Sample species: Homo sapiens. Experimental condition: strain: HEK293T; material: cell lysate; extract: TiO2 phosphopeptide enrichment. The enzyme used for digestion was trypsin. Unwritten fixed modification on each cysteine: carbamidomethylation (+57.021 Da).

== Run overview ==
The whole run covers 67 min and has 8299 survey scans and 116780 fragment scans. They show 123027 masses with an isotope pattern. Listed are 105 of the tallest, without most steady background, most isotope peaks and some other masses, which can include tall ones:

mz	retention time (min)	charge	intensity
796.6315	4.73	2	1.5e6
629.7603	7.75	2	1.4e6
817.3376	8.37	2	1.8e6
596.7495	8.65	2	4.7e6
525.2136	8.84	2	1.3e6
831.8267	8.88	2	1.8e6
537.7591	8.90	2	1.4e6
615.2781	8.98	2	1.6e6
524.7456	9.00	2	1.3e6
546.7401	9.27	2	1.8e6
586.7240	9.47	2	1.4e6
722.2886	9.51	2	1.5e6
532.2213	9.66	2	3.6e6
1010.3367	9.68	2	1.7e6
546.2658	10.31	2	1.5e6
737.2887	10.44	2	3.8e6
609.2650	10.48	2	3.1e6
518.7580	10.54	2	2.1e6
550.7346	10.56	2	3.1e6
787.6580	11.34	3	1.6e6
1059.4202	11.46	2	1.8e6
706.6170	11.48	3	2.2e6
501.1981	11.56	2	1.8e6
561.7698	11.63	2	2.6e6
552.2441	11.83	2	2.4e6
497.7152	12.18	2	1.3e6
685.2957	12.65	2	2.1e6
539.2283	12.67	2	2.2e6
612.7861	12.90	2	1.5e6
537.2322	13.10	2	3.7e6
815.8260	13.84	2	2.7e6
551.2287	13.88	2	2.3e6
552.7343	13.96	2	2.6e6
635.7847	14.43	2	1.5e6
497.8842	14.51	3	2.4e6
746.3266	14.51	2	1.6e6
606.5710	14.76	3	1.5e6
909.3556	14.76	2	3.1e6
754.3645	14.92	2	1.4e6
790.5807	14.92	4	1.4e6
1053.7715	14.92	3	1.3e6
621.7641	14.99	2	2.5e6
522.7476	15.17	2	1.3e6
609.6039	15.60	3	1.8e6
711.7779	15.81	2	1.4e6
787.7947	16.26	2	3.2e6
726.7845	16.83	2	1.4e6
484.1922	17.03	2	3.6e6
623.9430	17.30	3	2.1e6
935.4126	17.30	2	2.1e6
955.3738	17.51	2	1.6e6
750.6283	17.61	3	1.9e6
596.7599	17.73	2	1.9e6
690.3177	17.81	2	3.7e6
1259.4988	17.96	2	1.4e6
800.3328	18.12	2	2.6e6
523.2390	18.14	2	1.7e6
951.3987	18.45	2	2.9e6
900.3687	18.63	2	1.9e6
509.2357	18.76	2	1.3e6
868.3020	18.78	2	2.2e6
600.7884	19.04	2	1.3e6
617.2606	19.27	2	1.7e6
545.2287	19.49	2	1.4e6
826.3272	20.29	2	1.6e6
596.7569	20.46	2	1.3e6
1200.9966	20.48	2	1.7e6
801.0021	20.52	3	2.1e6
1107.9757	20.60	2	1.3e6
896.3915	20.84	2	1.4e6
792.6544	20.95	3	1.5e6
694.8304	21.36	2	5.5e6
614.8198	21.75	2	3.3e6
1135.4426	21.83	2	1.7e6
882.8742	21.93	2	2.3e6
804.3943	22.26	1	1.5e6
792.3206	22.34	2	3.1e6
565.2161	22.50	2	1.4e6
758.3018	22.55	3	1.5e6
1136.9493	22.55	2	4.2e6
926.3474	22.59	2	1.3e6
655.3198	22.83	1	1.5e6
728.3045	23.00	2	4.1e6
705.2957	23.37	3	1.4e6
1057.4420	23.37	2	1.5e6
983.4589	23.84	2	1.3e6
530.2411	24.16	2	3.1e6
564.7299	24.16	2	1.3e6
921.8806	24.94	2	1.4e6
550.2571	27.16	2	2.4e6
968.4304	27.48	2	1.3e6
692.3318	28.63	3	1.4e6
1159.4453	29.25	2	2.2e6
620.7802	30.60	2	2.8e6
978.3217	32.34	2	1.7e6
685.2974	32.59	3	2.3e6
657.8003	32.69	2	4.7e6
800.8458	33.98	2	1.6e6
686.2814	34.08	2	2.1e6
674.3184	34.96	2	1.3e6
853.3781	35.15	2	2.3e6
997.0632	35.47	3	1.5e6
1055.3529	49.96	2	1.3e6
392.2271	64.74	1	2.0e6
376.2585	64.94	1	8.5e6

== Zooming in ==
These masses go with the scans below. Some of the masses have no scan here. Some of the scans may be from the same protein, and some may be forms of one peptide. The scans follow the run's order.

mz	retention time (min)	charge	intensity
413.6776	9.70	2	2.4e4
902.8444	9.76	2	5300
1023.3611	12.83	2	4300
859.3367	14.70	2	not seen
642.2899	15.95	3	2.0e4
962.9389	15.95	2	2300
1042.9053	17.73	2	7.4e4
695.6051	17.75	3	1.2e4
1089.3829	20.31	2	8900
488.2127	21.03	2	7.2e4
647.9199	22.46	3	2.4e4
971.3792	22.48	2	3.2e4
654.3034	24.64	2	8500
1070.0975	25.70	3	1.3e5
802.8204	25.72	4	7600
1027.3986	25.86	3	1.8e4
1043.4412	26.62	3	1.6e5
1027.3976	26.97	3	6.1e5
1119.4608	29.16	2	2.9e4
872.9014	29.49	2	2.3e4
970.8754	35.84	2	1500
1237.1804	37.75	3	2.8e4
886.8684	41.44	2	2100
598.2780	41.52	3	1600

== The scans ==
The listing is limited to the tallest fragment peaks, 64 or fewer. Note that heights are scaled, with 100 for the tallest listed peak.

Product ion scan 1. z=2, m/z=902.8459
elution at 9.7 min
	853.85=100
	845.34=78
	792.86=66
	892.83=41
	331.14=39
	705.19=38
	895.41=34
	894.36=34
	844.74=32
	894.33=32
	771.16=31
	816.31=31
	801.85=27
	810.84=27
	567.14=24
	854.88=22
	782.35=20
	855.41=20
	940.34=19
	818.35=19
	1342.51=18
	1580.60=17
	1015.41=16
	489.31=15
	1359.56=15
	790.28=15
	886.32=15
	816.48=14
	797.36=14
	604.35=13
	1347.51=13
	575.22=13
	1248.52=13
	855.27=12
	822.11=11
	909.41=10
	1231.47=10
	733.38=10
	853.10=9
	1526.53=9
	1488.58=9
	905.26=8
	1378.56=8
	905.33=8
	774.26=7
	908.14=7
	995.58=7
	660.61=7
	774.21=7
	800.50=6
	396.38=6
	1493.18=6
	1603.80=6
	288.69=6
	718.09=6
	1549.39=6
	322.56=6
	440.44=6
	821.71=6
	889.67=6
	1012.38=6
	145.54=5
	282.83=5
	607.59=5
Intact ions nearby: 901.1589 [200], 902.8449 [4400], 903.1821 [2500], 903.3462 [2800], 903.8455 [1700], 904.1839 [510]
Best hit: NSQEDSEDS(ph)EDKDVK - strong, 85%
Fragment ions: 489.31 [y4+], 604.35 [y5+ +D], 733.38 [y6+ +E], 1015.41 [y8+ +DS(ph)], 1231.47 [y10+ +SE], 790.28 [b7+], 905.33 [b8+ +D], 1248.52 [y11-H3PO4+], 853.85 [precursor-H3PO4++], 894.33 [precursor-NH3++]

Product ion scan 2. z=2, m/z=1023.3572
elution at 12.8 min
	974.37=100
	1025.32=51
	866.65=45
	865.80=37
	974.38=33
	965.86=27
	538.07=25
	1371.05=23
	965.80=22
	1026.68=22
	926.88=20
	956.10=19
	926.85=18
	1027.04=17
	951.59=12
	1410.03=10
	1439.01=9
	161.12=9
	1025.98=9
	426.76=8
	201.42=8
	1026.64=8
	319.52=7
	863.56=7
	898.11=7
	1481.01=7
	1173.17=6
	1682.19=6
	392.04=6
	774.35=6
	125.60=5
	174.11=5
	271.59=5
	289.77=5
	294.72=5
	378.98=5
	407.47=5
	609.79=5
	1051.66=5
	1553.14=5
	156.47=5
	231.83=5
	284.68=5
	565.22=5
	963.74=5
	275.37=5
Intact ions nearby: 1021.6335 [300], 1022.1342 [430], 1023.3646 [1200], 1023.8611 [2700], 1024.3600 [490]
Best hit: no peptide assigned

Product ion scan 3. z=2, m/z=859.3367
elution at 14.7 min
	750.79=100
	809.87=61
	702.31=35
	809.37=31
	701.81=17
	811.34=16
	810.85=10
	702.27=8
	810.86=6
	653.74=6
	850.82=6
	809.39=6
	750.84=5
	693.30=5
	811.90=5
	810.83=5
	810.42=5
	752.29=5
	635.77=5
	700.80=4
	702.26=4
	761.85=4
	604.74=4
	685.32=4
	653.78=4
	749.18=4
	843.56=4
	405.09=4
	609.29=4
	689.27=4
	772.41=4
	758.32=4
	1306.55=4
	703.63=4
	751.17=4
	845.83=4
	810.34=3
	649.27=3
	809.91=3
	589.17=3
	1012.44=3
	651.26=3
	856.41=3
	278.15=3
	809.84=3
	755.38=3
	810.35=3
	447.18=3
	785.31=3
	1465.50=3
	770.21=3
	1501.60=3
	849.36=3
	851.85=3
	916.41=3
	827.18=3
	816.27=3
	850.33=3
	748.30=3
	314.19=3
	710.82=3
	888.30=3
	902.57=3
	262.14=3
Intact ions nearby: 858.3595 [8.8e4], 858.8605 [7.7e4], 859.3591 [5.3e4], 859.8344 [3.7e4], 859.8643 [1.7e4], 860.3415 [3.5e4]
Best hit: SRAEMY(ph)DDVHSDGR - very weak, 20%; SRAEMYDDVHS(ph)DGR - very weak, 20%; S(ph)RAEMYDDVHSDGR - very weak, 20%
Too few site-determining ions to place the modification firmly.
Fragment ions under the best match: 702.26 [y11++], 810.34 [precursor-H3PO4++], 850.33 [precursor-H2O++], 850.82 [precursor-NH3++]

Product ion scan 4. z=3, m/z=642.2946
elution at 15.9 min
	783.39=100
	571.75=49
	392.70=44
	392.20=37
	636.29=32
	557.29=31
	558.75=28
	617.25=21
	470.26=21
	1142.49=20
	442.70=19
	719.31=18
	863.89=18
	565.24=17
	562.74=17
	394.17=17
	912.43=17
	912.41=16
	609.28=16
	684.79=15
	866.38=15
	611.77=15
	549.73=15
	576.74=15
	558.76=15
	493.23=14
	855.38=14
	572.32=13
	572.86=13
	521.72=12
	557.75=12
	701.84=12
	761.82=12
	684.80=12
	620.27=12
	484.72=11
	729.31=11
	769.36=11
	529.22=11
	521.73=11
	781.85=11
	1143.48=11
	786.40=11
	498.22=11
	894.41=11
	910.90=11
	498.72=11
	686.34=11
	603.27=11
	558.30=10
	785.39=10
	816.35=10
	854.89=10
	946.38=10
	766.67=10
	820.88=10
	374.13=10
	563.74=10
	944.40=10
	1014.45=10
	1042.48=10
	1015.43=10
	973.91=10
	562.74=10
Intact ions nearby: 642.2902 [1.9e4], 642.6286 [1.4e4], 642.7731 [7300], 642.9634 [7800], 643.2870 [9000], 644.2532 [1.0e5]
Best hit: TPSPKEEDEEPESPPEK - very strong, 99%
Fragment ions: 470.26 [y4+], 557.29 [y5+ +S], 686.34 [y6+ +E], 783.39 [y7+ +P], 392.20 [y7++], 912.43 [y8+ +E], 863.89 [y15++], 912.41 [y16++ +P], 769.36 [b7+], 442.70 [b8++ +D], 1142.49 [b10+ +EE], 571.75 [b10++], 620.27 [b11++ +P], 684.80 [b12++ +E], 894.41 [y8-H2O+], 854.89 [y15-H2O++], 855.38 [y15-NH3++], 866.38 [b8-H2O+], 498.22 [b9-H2O++], 562.74 [b10-H2O++], 719.31 [b13-H2O++], 816.35 [b15-H2O++], 636.29 [precursor-H2O+++]

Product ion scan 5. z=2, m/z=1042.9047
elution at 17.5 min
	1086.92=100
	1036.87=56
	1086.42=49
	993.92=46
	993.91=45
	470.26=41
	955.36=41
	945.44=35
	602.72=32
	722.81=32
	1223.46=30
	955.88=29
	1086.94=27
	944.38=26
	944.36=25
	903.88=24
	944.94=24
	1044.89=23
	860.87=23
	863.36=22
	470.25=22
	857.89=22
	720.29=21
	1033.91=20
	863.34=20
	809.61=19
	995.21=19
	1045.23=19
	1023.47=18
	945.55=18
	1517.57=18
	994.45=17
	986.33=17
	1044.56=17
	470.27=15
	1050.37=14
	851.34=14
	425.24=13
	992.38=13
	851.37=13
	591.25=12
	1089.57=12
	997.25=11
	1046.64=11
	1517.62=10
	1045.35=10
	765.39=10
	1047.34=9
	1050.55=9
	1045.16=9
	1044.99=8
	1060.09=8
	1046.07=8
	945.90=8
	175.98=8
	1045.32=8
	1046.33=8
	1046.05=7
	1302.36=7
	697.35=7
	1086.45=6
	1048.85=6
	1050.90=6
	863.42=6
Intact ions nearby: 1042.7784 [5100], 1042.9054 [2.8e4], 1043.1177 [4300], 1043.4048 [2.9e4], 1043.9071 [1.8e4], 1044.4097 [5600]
Best hit: T(ph)PSPKEEDEEPES(ph)PPEK - strong, 90%
Fragment ions: 470.26 [y4+], 863.36 [y7+ +PES(ph)], 992.38 [y8+ +E], 903.88 [y15++], 591.25 [b5+], 720.29 [b6+ +E], 765.39 [y7-H3PO4+], 1023.47 [y9-H3PO4+], 851.34 [y14-H2O++], 602.72 [b10-H2O++], 1517.57 [b13-H3PO4+], 993.92 [precursor-H3PO4++], 1033.91 [precursor-H2O++]

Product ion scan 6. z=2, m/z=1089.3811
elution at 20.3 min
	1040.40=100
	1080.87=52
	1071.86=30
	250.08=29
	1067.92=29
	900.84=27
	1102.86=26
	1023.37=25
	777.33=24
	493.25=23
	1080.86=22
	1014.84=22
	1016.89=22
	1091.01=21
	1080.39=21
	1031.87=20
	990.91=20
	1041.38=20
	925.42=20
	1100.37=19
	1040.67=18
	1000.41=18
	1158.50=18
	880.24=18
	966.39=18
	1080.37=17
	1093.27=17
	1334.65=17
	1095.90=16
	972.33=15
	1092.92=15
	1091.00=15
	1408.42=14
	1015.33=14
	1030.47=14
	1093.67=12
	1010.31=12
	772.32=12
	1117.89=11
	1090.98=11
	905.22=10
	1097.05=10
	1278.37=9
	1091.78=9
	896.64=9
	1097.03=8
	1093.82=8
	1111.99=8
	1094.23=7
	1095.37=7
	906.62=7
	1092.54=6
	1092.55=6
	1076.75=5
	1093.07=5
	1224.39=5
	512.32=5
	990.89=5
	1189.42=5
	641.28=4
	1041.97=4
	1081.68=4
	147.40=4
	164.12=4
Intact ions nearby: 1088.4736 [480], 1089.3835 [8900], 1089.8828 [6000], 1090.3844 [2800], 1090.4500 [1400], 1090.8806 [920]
Best hit: Y(ph)AKESLKEEDES(ph)DDDNM - weak, 60%; YAKES(ph)LKEEDES(ph)DDDNM - very weak, 30%
Too few site-determining ions to place the modification firmly.
Fragment ions under the best match: 905.22 [y7+], 772.32 [b6+], 1158.50 [b9+ +KEE], 1014.84 [b16++], 1040.40 [precursor-H3PO4++], 1080.37 [precursor-H2O++], 1080.87 [precursor-NH3++]

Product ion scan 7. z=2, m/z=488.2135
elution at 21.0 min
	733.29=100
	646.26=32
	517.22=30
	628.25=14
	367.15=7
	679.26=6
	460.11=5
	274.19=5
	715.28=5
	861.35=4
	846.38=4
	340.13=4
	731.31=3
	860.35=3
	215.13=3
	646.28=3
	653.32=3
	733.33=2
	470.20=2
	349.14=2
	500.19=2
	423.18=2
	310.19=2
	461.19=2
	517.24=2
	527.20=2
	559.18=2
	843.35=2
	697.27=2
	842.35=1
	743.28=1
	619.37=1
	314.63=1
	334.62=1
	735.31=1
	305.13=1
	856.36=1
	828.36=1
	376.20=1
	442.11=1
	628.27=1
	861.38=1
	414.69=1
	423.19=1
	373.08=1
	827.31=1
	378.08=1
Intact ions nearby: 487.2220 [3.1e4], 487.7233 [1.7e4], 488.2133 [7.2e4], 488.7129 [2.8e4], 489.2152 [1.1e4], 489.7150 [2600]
Best hit: ELSEY(ph)VR - very strong, 99%
Fragment ions: 274.19 [y2+ +VR], 517.22 [y3+ +Y(ph)], 646.26 [y4+ +E], 733.29 [y5+ +S], 367.15 [y5++], 846.38 [y6+ +L], 500.19 [y3-NH3+], 628.25 [y4-H2O+], 314.63 [y4-H2O++], 715.28 [y5-H2O+], 828.36 [y6-H2O+], 414.69 [y6-H2O++], 215.13 [a2+], 460.11 [internal SEY(ph)], 559.18 [internal SEY(ph)V]

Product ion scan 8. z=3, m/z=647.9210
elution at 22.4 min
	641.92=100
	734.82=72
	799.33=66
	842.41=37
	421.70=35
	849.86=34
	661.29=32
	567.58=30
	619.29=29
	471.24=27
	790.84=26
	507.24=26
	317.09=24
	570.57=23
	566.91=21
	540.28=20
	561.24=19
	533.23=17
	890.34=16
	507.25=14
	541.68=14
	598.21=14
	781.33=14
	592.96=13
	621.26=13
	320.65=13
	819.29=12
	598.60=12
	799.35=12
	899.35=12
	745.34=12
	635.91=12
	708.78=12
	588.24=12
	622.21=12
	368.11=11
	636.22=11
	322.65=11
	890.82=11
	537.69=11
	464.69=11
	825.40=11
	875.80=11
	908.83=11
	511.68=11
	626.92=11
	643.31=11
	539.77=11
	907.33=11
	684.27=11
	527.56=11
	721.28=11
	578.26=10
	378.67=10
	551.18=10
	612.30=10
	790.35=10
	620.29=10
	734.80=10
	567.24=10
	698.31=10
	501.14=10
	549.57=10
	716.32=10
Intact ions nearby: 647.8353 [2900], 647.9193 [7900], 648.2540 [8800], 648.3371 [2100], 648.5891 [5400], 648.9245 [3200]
Best hit: Y(ph)TEFY(ph)HVPTHSDASK - very strong, 99%
Fragment ions: 507.24 [y5+], 322.65 [y6++ +H], 745.34 [y7+ +T], 842.41 [y8+ +P], 421.70 [y8++], 471.24 [y9++ +V], 539.77 [y10++ +H], 661.29 [y11++ +Y(ph)], 734.82 [y12++ +F], 799.33 [y13++ +E], 533.23 [y13+++], 849.86 [y14++ +T], 566.91 [y14+++], 501.14 [b6++], 819.29 [b12++], 790.84 [y13-NH3++], 541.68 [b7-H2O++], 317.09 [a2+], 641.92 [precursor-H2O+++]

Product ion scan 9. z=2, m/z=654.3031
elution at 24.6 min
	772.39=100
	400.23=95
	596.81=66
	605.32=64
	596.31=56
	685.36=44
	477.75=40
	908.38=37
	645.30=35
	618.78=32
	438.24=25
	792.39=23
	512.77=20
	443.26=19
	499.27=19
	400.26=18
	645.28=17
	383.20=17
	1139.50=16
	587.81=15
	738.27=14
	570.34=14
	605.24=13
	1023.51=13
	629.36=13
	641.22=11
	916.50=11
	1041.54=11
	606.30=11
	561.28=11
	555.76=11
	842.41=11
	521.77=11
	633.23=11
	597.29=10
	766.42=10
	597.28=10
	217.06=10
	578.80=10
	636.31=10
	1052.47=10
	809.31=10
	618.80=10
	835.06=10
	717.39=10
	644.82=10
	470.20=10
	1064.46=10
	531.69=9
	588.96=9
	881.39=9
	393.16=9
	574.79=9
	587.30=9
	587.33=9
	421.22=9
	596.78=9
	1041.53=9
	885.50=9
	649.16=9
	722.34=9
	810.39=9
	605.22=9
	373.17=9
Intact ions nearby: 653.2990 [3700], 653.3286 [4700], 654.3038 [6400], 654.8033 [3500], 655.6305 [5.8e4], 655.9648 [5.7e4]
Best hit: APSS(ph)LSDAVPQR - strong, 85%; APS(ph)SLSDAVPQR - very weak, 15%
Too few site-determining ions to place the modification firmly.
Fragment ions under the best match: 400.23 [y3+ +PQR], 570.34 [y5+ +AV], 685.36 [y6+ +D], 772.39 [y7+ +S], 1052.47 [y9+ +S(ph)L], 1139.50 [y10+ +S], 618.78 [y11++ +P], 738.27 [b7+], 809.31 [b8+ +A], 908.38 [b9+ +V], 383.20 [y3-NH3+], 477.75 [y9-H3PO4++], 1041.53 [y10-H3PO4+], 438.24 [b5-H3PO4+], 605.24 [b6-H2O+], 810.39 [b9-H3PO4+], 605.32 [precursor-H3PO4++], 645.30 [precursor-H2O++], 373.17 [internal SDAV]

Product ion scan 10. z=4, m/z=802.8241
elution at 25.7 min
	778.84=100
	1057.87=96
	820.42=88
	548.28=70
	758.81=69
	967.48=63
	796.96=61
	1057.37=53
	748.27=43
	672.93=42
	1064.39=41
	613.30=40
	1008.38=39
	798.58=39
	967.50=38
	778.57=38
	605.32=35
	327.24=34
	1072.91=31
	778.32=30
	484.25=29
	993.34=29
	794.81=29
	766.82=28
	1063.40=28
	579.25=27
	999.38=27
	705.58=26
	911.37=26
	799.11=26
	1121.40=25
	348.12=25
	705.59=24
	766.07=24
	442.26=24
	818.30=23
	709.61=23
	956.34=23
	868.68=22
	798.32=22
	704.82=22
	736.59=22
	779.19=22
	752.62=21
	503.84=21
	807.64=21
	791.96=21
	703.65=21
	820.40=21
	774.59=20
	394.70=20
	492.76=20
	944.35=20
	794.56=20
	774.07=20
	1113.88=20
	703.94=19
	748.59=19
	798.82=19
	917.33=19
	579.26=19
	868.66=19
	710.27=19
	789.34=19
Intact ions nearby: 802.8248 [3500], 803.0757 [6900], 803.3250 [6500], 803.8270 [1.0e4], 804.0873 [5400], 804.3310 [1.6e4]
Best hit: KVVDYSQFQES(ph)DDADEDY(ph)GRDSGPPTK - moderate, 75%; KVVDYSQFQES(ph)DDADEDYGRDS(ph)GPPTK - very weak, 5%
Too few site-determining ions to place the modification firmly.
Fragment ions under the best match: 579.25 [y10++], 758.81 [y13++ +DED], 1057.37 [y18++], 1121.40 [y19++ +Q], 796.96 [y20+++ +F], 868.66 [y22+++ +SQ], 327.24 [b3+ +KVV], 442.26 [b4+ +D], 605.32 [b5+ +Y], 820.42 [b7+ +SQ], 967.50 [b8+ +F], 484.25 [b8++], 548.28 [b9++ +Q], 1008.38 [y18-H3PO4++], 704.82 [b12-H3PO4++], 778.32 [precursor-H3PO4++++], 798.32 [precursor-H2O++++], 798.58 [precursor-NH3++++], 778.57 [precursor-H3PO4++++ M+1], 1057.87 [y18++ M+1]

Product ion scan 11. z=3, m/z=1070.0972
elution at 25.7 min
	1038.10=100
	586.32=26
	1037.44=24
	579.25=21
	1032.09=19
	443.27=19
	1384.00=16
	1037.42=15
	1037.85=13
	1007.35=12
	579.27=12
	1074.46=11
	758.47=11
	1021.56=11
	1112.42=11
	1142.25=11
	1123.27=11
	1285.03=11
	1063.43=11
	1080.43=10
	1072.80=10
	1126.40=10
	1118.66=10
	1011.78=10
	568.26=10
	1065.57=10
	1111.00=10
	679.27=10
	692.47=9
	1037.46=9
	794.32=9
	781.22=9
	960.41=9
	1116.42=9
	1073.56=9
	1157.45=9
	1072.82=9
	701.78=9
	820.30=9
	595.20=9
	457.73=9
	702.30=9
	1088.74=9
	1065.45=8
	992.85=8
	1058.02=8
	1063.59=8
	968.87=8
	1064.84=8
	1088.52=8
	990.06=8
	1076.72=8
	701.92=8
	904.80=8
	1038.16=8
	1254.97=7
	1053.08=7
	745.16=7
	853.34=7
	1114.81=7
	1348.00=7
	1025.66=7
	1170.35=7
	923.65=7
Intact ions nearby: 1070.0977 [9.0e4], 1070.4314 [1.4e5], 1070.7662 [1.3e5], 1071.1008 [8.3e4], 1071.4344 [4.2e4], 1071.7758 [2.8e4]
Best hit: KVVDY(ph)SQFQESDDADEDY(ph)GRDSGPPTK - weak, 40%; KVVDYSQFQES(ph)DDADEDY(ph)GRDSGPPTK - very weak, 15%; KVVDYS(ph)QFQESDDADEDY(ph)GRDSGPPTK - very weak, 5%
Too few site-determining ions to place the modification firmly.
Fragment ions under the best match: 586.32 [y6+], 457.73 [y9++ +GRD], 579.25 [y10++ +Y(ph)], 794.32 [y14++], 968.87 [b16++], 1384.00 [b23++], 1037.44 [precursor-H3PO4+++]

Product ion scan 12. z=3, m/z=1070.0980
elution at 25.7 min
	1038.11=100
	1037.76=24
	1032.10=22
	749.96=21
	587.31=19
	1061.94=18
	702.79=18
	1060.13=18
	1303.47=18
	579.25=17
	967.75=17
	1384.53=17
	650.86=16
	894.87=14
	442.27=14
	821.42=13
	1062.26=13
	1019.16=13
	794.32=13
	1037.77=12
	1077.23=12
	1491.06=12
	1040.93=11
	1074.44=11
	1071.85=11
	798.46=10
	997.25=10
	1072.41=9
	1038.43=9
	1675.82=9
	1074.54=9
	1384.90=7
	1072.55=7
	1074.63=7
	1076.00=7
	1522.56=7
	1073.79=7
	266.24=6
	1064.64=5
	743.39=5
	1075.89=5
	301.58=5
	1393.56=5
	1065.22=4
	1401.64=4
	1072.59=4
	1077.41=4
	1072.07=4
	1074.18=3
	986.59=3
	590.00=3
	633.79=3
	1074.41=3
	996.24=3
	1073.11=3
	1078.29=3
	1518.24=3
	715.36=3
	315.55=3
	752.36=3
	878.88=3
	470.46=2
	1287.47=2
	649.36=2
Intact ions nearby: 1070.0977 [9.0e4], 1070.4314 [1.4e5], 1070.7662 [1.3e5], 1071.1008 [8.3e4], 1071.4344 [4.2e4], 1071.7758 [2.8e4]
Best hit: KVVDYSQFQES(ph)DDADEDY(ph)GRDSGPPTK - very weak, 25%; KVVDY(ph)SQFQESDDADEDY(ph)GRDSGPPTK - very weak, 20%
Too few site-determining ions to place the modification firmly.
Fragment ions under the best match: 579.25 [y10++], 794.32 [y14++], 1491.06 [y25++], 442.27 [b4+], 1384.53 [y12-NH3+], 1072.41 [y19-H3PO4++], 587.31 [b5-H2O+], 1303.47 [b21-NH3++], 1522.56 [b26-H2O++]

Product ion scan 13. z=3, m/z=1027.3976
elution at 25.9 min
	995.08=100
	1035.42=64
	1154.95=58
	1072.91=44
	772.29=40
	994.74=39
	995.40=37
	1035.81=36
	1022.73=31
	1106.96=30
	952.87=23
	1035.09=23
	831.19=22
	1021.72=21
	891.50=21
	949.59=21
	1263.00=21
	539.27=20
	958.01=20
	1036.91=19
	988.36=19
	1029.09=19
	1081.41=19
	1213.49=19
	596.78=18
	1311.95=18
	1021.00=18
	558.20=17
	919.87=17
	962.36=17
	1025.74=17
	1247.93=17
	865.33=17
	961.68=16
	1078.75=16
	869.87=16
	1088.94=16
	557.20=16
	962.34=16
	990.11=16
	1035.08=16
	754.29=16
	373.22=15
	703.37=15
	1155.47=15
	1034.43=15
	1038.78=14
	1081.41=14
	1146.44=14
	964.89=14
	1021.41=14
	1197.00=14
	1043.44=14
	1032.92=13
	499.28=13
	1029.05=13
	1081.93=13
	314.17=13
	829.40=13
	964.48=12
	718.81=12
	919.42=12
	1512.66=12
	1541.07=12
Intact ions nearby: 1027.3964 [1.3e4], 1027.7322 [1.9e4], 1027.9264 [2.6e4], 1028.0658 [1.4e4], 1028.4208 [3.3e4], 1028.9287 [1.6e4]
Best hit: VVDY(ph)SQFQESDDADEDY(ph)GRDSGPPTK - weak, 60%; VVDY(ph)SQFQES(ph)DDADEDYGRDSGPPTK - very weak, 25%
Too few site-determining ions to place the modification firmly.
Fragment ions under the best match: 499.28 [y5+], 952.87 [y17++], 1081.41 [y19++ +QE], 1154.95 [y20++ +F], 314.17 [b3+ +VVD], 557.20 [b4+ +Y(ph)], 772.29 [b6+ +SQ], 1247.93 [b20++], 1072.91 [y19-NH3++], 1146.44 [y20-NH3++], 754.29 [b6-H2O+], 994.74 [precursor-H3PO4+++], 1021.72 [precursor-NH3+++], 995.08 [precursor-H3PO4+++ M+1]

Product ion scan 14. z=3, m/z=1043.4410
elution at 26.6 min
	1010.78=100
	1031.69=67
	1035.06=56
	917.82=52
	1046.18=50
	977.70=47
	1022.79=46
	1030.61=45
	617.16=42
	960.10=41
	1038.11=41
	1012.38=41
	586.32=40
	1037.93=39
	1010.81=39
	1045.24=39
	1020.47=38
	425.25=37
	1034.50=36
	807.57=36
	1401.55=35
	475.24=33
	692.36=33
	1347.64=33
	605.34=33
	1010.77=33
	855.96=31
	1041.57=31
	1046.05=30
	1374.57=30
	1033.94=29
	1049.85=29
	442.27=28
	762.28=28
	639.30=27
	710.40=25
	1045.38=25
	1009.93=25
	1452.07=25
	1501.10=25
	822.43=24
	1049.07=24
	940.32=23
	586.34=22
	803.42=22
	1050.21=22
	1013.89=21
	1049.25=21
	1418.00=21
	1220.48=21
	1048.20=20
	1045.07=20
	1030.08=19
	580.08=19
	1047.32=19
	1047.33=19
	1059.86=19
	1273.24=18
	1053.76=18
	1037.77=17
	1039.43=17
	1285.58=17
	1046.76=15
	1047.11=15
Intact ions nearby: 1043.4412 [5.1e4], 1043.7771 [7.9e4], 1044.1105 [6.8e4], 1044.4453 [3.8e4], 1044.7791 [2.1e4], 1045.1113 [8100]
Best hit: KVVDYSQFQESDDADEDY(ph)GRDSGPPTK - weak, 50%
Fragment ions: 586.32 [y6+], 1401.55 [y12+], 442.27 [b4+], 692.36 [b6+ +YS], 475.24 [b8-H2O++], 1010.78 [precursor-H3PO4+++], 1037.77 [precursor-NH3+++], 1038.11 [precursor-NH3+++ M+1]

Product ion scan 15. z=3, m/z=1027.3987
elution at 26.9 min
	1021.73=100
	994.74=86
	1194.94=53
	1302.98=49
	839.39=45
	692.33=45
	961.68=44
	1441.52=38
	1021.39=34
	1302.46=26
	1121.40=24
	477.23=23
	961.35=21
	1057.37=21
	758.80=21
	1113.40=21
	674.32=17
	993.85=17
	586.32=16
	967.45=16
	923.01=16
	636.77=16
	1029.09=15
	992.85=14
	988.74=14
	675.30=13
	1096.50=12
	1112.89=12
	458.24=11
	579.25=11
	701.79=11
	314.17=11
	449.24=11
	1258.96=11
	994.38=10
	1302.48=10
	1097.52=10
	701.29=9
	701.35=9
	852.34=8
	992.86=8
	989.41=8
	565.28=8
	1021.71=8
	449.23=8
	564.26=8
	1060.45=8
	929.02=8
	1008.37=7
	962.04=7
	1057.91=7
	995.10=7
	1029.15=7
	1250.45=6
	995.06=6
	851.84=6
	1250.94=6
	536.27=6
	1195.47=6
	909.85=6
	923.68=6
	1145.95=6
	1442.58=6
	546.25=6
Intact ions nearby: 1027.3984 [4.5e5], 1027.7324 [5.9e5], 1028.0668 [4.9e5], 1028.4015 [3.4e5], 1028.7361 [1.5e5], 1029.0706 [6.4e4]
Best hit: VVDYSQFQES(ph)DDADEDY(ph)GRDSGPPTK - very strong, 99%
Fragment ions: 586.32 [y6+], 701.35 [y7+ +D], 579.25 [y10++ +Y(ph)GR], 636.77 [y11++ +D], 701.29 [y12++ +E], 758.80 [y13++ +D], 851.84 [y15++ +DA], 992.85 [y17++ +S(ph)D], 1057.37 [y18++ +E], 1121.40 [y19++ +Q], 1194.94 [y20++ +F], 1258.96 [y21++ +Q], 1302.48 [y22++ +S], 923.01 [y23+++ +Y], 1441.52 [y24++ +D], 961.35 [y24+++], 994.38 [y25+++ +V], 314.17 [b3+ +VVD], 477.23 [b4+ +Y], 564.26 [b5+ +S], 692.33 [b6+ +Q], 839.39 [b7+ +F], 967.45 [b8+ +Q], 1096.50 [b9+ +E], 1008.37 [y18-H3PO4++], 1112.89 [y19-NH3++], 1145.95 [y20-H3PO4++], 1250.45 [y21-NH3++], 546.25 [b5-H2O+], 674.32 [b6-H2O+], 675.30 [b6-NH3+], 449.24 [a4+], 536.27 [a5+], 994.74 [precursor-H3PO4+++], 1021.39 [precursor-H2O+++], 1021.73 [precursor-NH3+++], 852.34 [y15++ M+1], 961.68 [y24+++ M+1], 1113.40 [y19-NH3++ M+1]

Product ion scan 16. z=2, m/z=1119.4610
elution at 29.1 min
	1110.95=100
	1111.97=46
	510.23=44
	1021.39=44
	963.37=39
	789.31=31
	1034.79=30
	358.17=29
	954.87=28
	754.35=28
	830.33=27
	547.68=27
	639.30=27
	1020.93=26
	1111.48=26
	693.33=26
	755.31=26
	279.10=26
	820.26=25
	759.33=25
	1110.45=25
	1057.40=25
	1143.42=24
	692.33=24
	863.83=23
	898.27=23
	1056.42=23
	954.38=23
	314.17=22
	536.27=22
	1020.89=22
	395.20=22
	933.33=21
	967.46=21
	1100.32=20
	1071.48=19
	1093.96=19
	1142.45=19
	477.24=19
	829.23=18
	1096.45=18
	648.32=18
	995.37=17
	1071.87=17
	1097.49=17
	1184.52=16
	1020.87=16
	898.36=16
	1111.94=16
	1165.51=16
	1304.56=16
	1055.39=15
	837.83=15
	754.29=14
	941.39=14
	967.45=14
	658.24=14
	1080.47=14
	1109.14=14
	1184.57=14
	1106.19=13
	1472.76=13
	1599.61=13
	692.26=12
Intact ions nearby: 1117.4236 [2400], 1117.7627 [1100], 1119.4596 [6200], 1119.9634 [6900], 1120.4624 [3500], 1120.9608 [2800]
Against scan 15, the neutral mass is about 842.27 Da lighter. Recurring here: that scan's b3+, b4+, b6+ and b8+. Shifted by that mass, divided by the ion's charge: that scan's y21++ to 837.83 (y14++ here).
Best hit: VVDYSQFQESDDADEDYGR - very strong, 99%
Fragment ions: 510.23 [y4+], 754.29 [y6+ +DE], 1055.39 [y9+ +DDA], 837.83 [y14++], 314.17 [b3+ +VVD], 477.24 [b4+ +Y], 692.33 [b6+ +SQ], 967.46 [b8+ +FQ], 1599.61 [b14+], 1165.51 [b10-H2O+], 1110.45 [precursor-H2O++], 1110.95 [precursor-NH3++]

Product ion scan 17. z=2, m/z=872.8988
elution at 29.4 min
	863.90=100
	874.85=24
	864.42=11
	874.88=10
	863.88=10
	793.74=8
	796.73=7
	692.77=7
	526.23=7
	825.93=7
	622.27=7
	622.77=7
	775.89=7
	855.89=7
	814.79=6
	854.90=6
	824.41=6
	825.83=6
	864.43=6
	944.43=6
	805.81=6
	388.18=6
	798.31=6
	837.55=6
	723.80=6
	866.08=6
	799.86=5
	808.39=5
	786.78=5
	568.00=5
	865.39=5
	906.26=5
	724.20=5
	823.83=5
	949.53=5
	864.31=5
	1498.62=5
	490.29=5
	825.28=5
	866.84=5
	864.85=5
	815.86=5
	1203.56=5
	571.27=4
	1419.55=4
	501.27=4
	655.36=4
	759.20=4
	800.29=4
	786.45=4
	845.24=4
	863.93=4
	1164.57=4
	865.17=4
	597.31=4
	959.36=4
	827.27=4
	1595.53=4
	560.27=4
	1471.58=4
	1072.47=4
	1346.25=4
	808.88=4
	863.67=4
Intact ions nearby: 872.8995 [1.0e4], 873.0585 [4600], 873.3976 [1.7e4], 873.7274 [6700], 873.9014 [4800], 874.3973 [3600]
Best hit: EREEATY(ph)LLEQQR - moderate, 70%; EREEAT(ph)YLLEQQR - very weak, 20%
Too few site-determining ions to place the modification firmly.
Fragment ions under the best match: 560.27 [y4+], 786.45 [y6+ +LL], 808.39 [y12++], 959.36 [b7+], 655.36 [y5-H2O+], 799.86 [y12-NH3++], 526.23 [b4-H2O+], 863.90 [precursor-H2O++]

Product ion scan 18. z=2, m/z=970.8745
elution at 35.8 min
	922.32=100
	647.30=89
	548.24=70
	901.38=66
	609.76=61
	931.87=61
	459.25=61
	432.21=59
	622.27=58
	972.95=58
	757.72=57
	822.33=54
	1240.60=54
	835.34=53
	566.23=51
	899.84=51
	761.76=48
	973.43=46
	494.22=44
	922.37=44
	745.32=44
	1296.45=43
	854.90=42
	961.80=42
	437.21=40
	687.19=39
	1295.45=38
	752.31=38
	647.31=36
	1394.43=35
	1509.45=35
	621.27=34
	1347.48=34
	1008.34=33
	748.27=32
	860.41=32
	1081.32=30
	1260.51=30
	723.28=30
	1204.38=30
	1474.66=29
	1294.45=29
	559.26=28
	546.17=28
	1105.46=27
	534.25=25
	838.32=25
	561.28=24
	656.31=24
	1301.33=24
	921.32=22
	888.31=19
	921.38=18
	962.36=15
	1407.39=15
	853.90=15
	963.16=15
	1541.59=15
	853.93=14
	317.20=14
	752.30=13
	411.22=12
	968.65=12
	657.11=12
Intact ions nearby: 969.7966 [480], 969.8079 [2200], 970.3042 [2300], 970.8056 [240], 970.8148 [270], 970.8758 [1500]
Best hit: AAEEFVNVY(ph)Y(ph)TTMDK - moderate, 70%; AAEEFVNVY(ph)YT(ph)TMDK - very weak, 10%
Too few site-determining ions to place the modification firmly.
Fragment ions under the best match: 494.22 [y4+], 1081.32 [y7+ +Y(ph)Y(ph)T], 1294.45 [y9+ +NV], 899.84 [y13++], 548.24 [b5+], 647.30 [b6+ +V], 860.41 [b8+ +NV], 962.36 [precursor-NH3++], 1295.45 [y9+ M+1], 1296.45 [y9+ M+2]

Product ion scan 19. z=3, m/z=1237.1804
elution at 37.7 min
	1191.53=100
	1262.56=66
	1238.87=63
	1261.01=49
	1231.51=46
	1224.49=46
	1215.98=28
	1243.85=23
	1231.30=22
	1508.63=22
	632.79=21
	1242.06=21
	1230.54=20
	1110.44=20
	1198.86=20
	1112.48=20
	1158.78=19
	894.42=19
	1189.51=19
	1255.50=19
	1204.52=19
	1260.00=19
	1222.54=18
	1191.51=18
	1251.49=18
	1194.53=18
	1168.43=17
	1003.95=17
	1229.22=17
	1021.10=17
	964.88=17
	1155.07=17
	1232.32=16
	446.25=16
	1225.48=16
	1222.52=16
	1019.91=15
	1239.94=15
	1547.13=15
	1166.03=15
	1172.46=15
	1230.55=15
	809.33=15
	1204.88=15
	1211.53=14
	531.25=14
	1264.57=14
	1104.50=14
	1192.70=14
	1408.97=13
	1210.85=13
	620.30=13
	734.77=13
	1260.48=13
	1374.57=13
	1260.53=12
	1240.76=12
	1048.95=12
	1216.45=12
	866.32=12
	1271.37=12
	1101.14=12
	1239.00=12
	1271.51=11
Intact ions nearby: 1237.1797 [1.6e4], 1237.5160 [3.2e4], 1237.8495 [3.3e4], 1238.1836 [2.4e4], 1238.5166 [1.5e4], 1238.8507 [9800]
Best hit: ESIAESKS(ph)PEMSMQEDCISDIAPMQTDEQTNK - very weak, 30%; ESIAES(ph)KSPEMSMQEDCISDIAPMQTDEQTNK - very weak, 10%; ES(ph)IAESKSPEMSMQEDCISDIAPMQTDEQTNK - very weak, 10%; ESIAESKSPEMSMQEDCIS(ph)DIAPMQTDEQTNK - very weak, 5%
Too few site-determining ions to place the modification firmly.
Fragment ions under the best match: 1191.53 [y10+], 1262.56 [y11+ +A], 1547.13 [y26++], 1110.44 [b19++], 1224.49 [b21++ +DI], 1260.00 [b22++ +A], 1251.49 [b11-H2O+], 1215.98 [b21-NH3++], 1204.52 [precursor-H3PO4+++], 1231.51 [precursor-NH3+++]

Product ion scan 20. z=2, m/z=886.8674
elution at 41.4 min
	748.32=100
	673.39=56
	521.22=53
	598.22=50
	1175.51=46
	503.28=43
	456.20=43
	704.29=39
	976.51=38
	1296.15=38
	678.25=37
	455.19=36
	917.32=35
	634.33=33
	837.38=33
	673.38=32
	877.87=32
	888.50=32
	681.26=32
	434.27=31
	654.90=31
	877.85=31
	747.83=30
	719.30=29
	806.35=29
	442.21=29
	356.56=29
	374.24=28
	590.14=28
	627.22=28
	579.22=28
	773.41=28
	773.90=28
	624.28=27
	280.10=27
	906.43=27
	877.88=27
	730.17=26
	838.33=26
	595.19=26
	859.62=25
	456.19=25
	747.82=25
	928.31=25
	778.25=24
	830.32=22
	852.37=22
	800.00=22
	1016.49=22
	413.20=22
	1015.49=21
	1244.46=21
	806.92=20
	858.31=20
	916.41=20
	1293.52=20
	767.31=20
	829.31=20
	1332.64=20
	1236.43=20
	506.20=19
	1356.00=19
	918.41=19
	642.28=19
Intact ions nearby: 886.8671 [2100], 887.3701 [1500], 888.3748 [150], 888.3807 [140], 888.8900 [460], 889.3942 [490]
Best hit: YDGFDCVY(ph)GLELNK - very strong, 99%
Fragment ions: 374.24 [y3+ +LNK], 503.28 [y4+ +E], 673.38 [y6+ +GL], 916.41 [y7+ +Y(ph)], 1015.49 [y8+ +V], 1175.51 [y9+ +C], 719.30 [y11++ +FD], 747.82 [y12++ +G], 598.22 [b5+], 877.85 [precursor-H2O++], 1016.49 [y8+ M+1]

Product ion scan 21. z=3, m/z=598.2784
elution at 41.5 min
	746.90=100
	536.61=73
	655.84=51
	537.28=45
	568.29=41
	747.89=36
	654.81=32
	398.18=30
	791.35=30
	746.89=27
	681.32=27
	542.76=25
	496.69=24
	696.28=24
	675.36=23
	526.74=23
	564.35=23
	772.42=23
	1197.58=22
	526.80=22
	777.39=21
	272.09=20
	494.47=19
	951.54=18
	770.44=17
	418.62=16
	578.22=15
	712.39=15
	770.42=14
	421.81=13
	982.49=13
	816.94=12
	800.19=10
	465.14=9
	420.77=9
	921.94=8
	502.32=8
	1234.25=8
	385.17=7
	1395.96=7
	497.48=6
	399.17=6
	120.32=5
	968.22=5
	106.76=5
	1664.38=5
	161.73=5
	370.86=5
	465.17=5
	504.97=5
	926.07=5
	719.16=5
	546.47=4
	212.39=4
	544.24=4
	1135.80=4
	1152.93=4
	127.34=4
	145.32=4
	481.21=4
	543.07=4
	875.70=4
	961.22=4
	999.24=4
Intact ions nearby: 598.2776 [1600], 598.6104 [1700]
Best hit: SDS(ph)LILDHQWELEK - moderate, 65%; S(ph)DSLILDHQWELEK - very weak, 25%
Too few site-determining ions to place the modification firmly.
Fragment ions under the best match: 542.76 [y8++], 1197.58 [y9+ +L], 655.84 [y10++ +I], 712.39 [y11++ +L], 481.21 [b8++], 746.89 [y12-H3PO4++], 272.09 [b3-H3PO4+], 385.17 [b4-H3PO4+], 465.14 [b4-H2O+], 578.22 [b5-H2O+]

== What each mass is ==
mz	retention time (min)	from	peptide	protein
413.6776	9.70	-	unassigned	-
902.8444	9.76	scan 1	NSQEDSEDS(ph)EDKDVK	NUCKS1
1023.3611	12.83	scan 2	unassigned	-
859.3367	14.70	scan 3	SRAEMY(ph)DDVHSDGR (only a guess)	SUGP2, if the peptide is right
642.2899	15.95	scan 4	TPSPKEEDEEPESPPEK	NUCKS1
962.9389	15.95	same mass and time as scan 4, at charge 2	TPSPKEEDEEPESPPEK	NUCKS1
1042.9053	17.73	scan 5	T(ph)PSPKEEDEEPES(ph)PPEK	NUCKS1
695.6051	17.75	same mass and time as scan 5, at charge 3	T(ph)PSPKEEDEEPES(ph)PPEK	NUCKS1
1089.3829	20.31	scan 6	Y(ph)AKESLKEEDES(ph)DDDNM (site uncertain)	PSMA3
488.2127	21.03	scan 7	ELSEY(ph)VR	BZW1
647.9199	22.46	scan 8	Y(ph)TEFY(ph)HVPTHSDASK	PDLIM5
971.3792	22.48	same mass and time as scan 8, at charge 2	Y(ph)TEFY(ph)HVPTHSDASK	PDLIM5
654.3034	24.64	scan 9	APSS(ph)LSDAVPQR (site uncertain)	SUGP2
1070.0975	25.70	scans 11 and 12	KVVDY(ph)SQFQESDDADEDY(ph)GRDSGPPTK (only a guess)	NUCKS1, if the peptide is right
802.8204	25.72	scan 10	KVVDYSQFQES(ph)DDADEDY(ph)GRDSGPPTK (uncertain)	NUCKS1, if the peptide is right
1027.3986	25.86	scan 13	VVDY(ph)SQFQESDDADEDY(ph)GRDSGPPTK (site uncertain)	NUCKS1
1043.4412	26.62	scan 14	KVVDYSQFQESDDADEDY(ph)GRDSGPPTK (uncertain)	NUCKS1, if the peptide is right
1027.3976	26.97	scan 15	VVDYSQFQES(ph)DDADEDY(ph)GRDSGPPTK	NUCKS1
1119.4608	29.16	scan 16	VVDYSQFQESDDADEDYGR	NUCKS1
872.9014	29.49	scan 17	EREEATY(ph)LLEQQR (site uncertain)	KIF1A
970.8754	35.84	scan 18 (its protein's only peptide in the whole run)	AAEEFVNVY(ph)Y(ph)TTMDK (uncertain)	NXT1, if the peptide is right (rests on one peptide)
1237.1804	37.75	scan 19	ESIAESKS(ph)PEMSMQEDCISDIAPMQTDEQTNK (only a guess)	OGA, if the peptide is right
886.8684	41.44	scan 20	YDGFDCVY(ph)GLELNK	SPIN1
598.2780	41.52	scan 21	SDS(ph)LILDHQWELEK (site uncertain)	KIF1A

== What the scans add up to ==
- Scans 1, 4, 5, 13, 15 and 16: 4 peptides of Nuclear ubiquitous casein and cyclin-dependent kinase substrate 1 (NUCKS1, Q9H1E3). These scans cover residues 10-35, 53-67 and 202-218 of its 243 residues. Scans 10, 11, 12 and 14 may belong here too.
- Scans 17 and 21: 2 peptides of Kinesin-like protein KIF1A (KIF1A, Q12756). These scans cover residues 652-664 and 1368-1381 of its 1690 residues.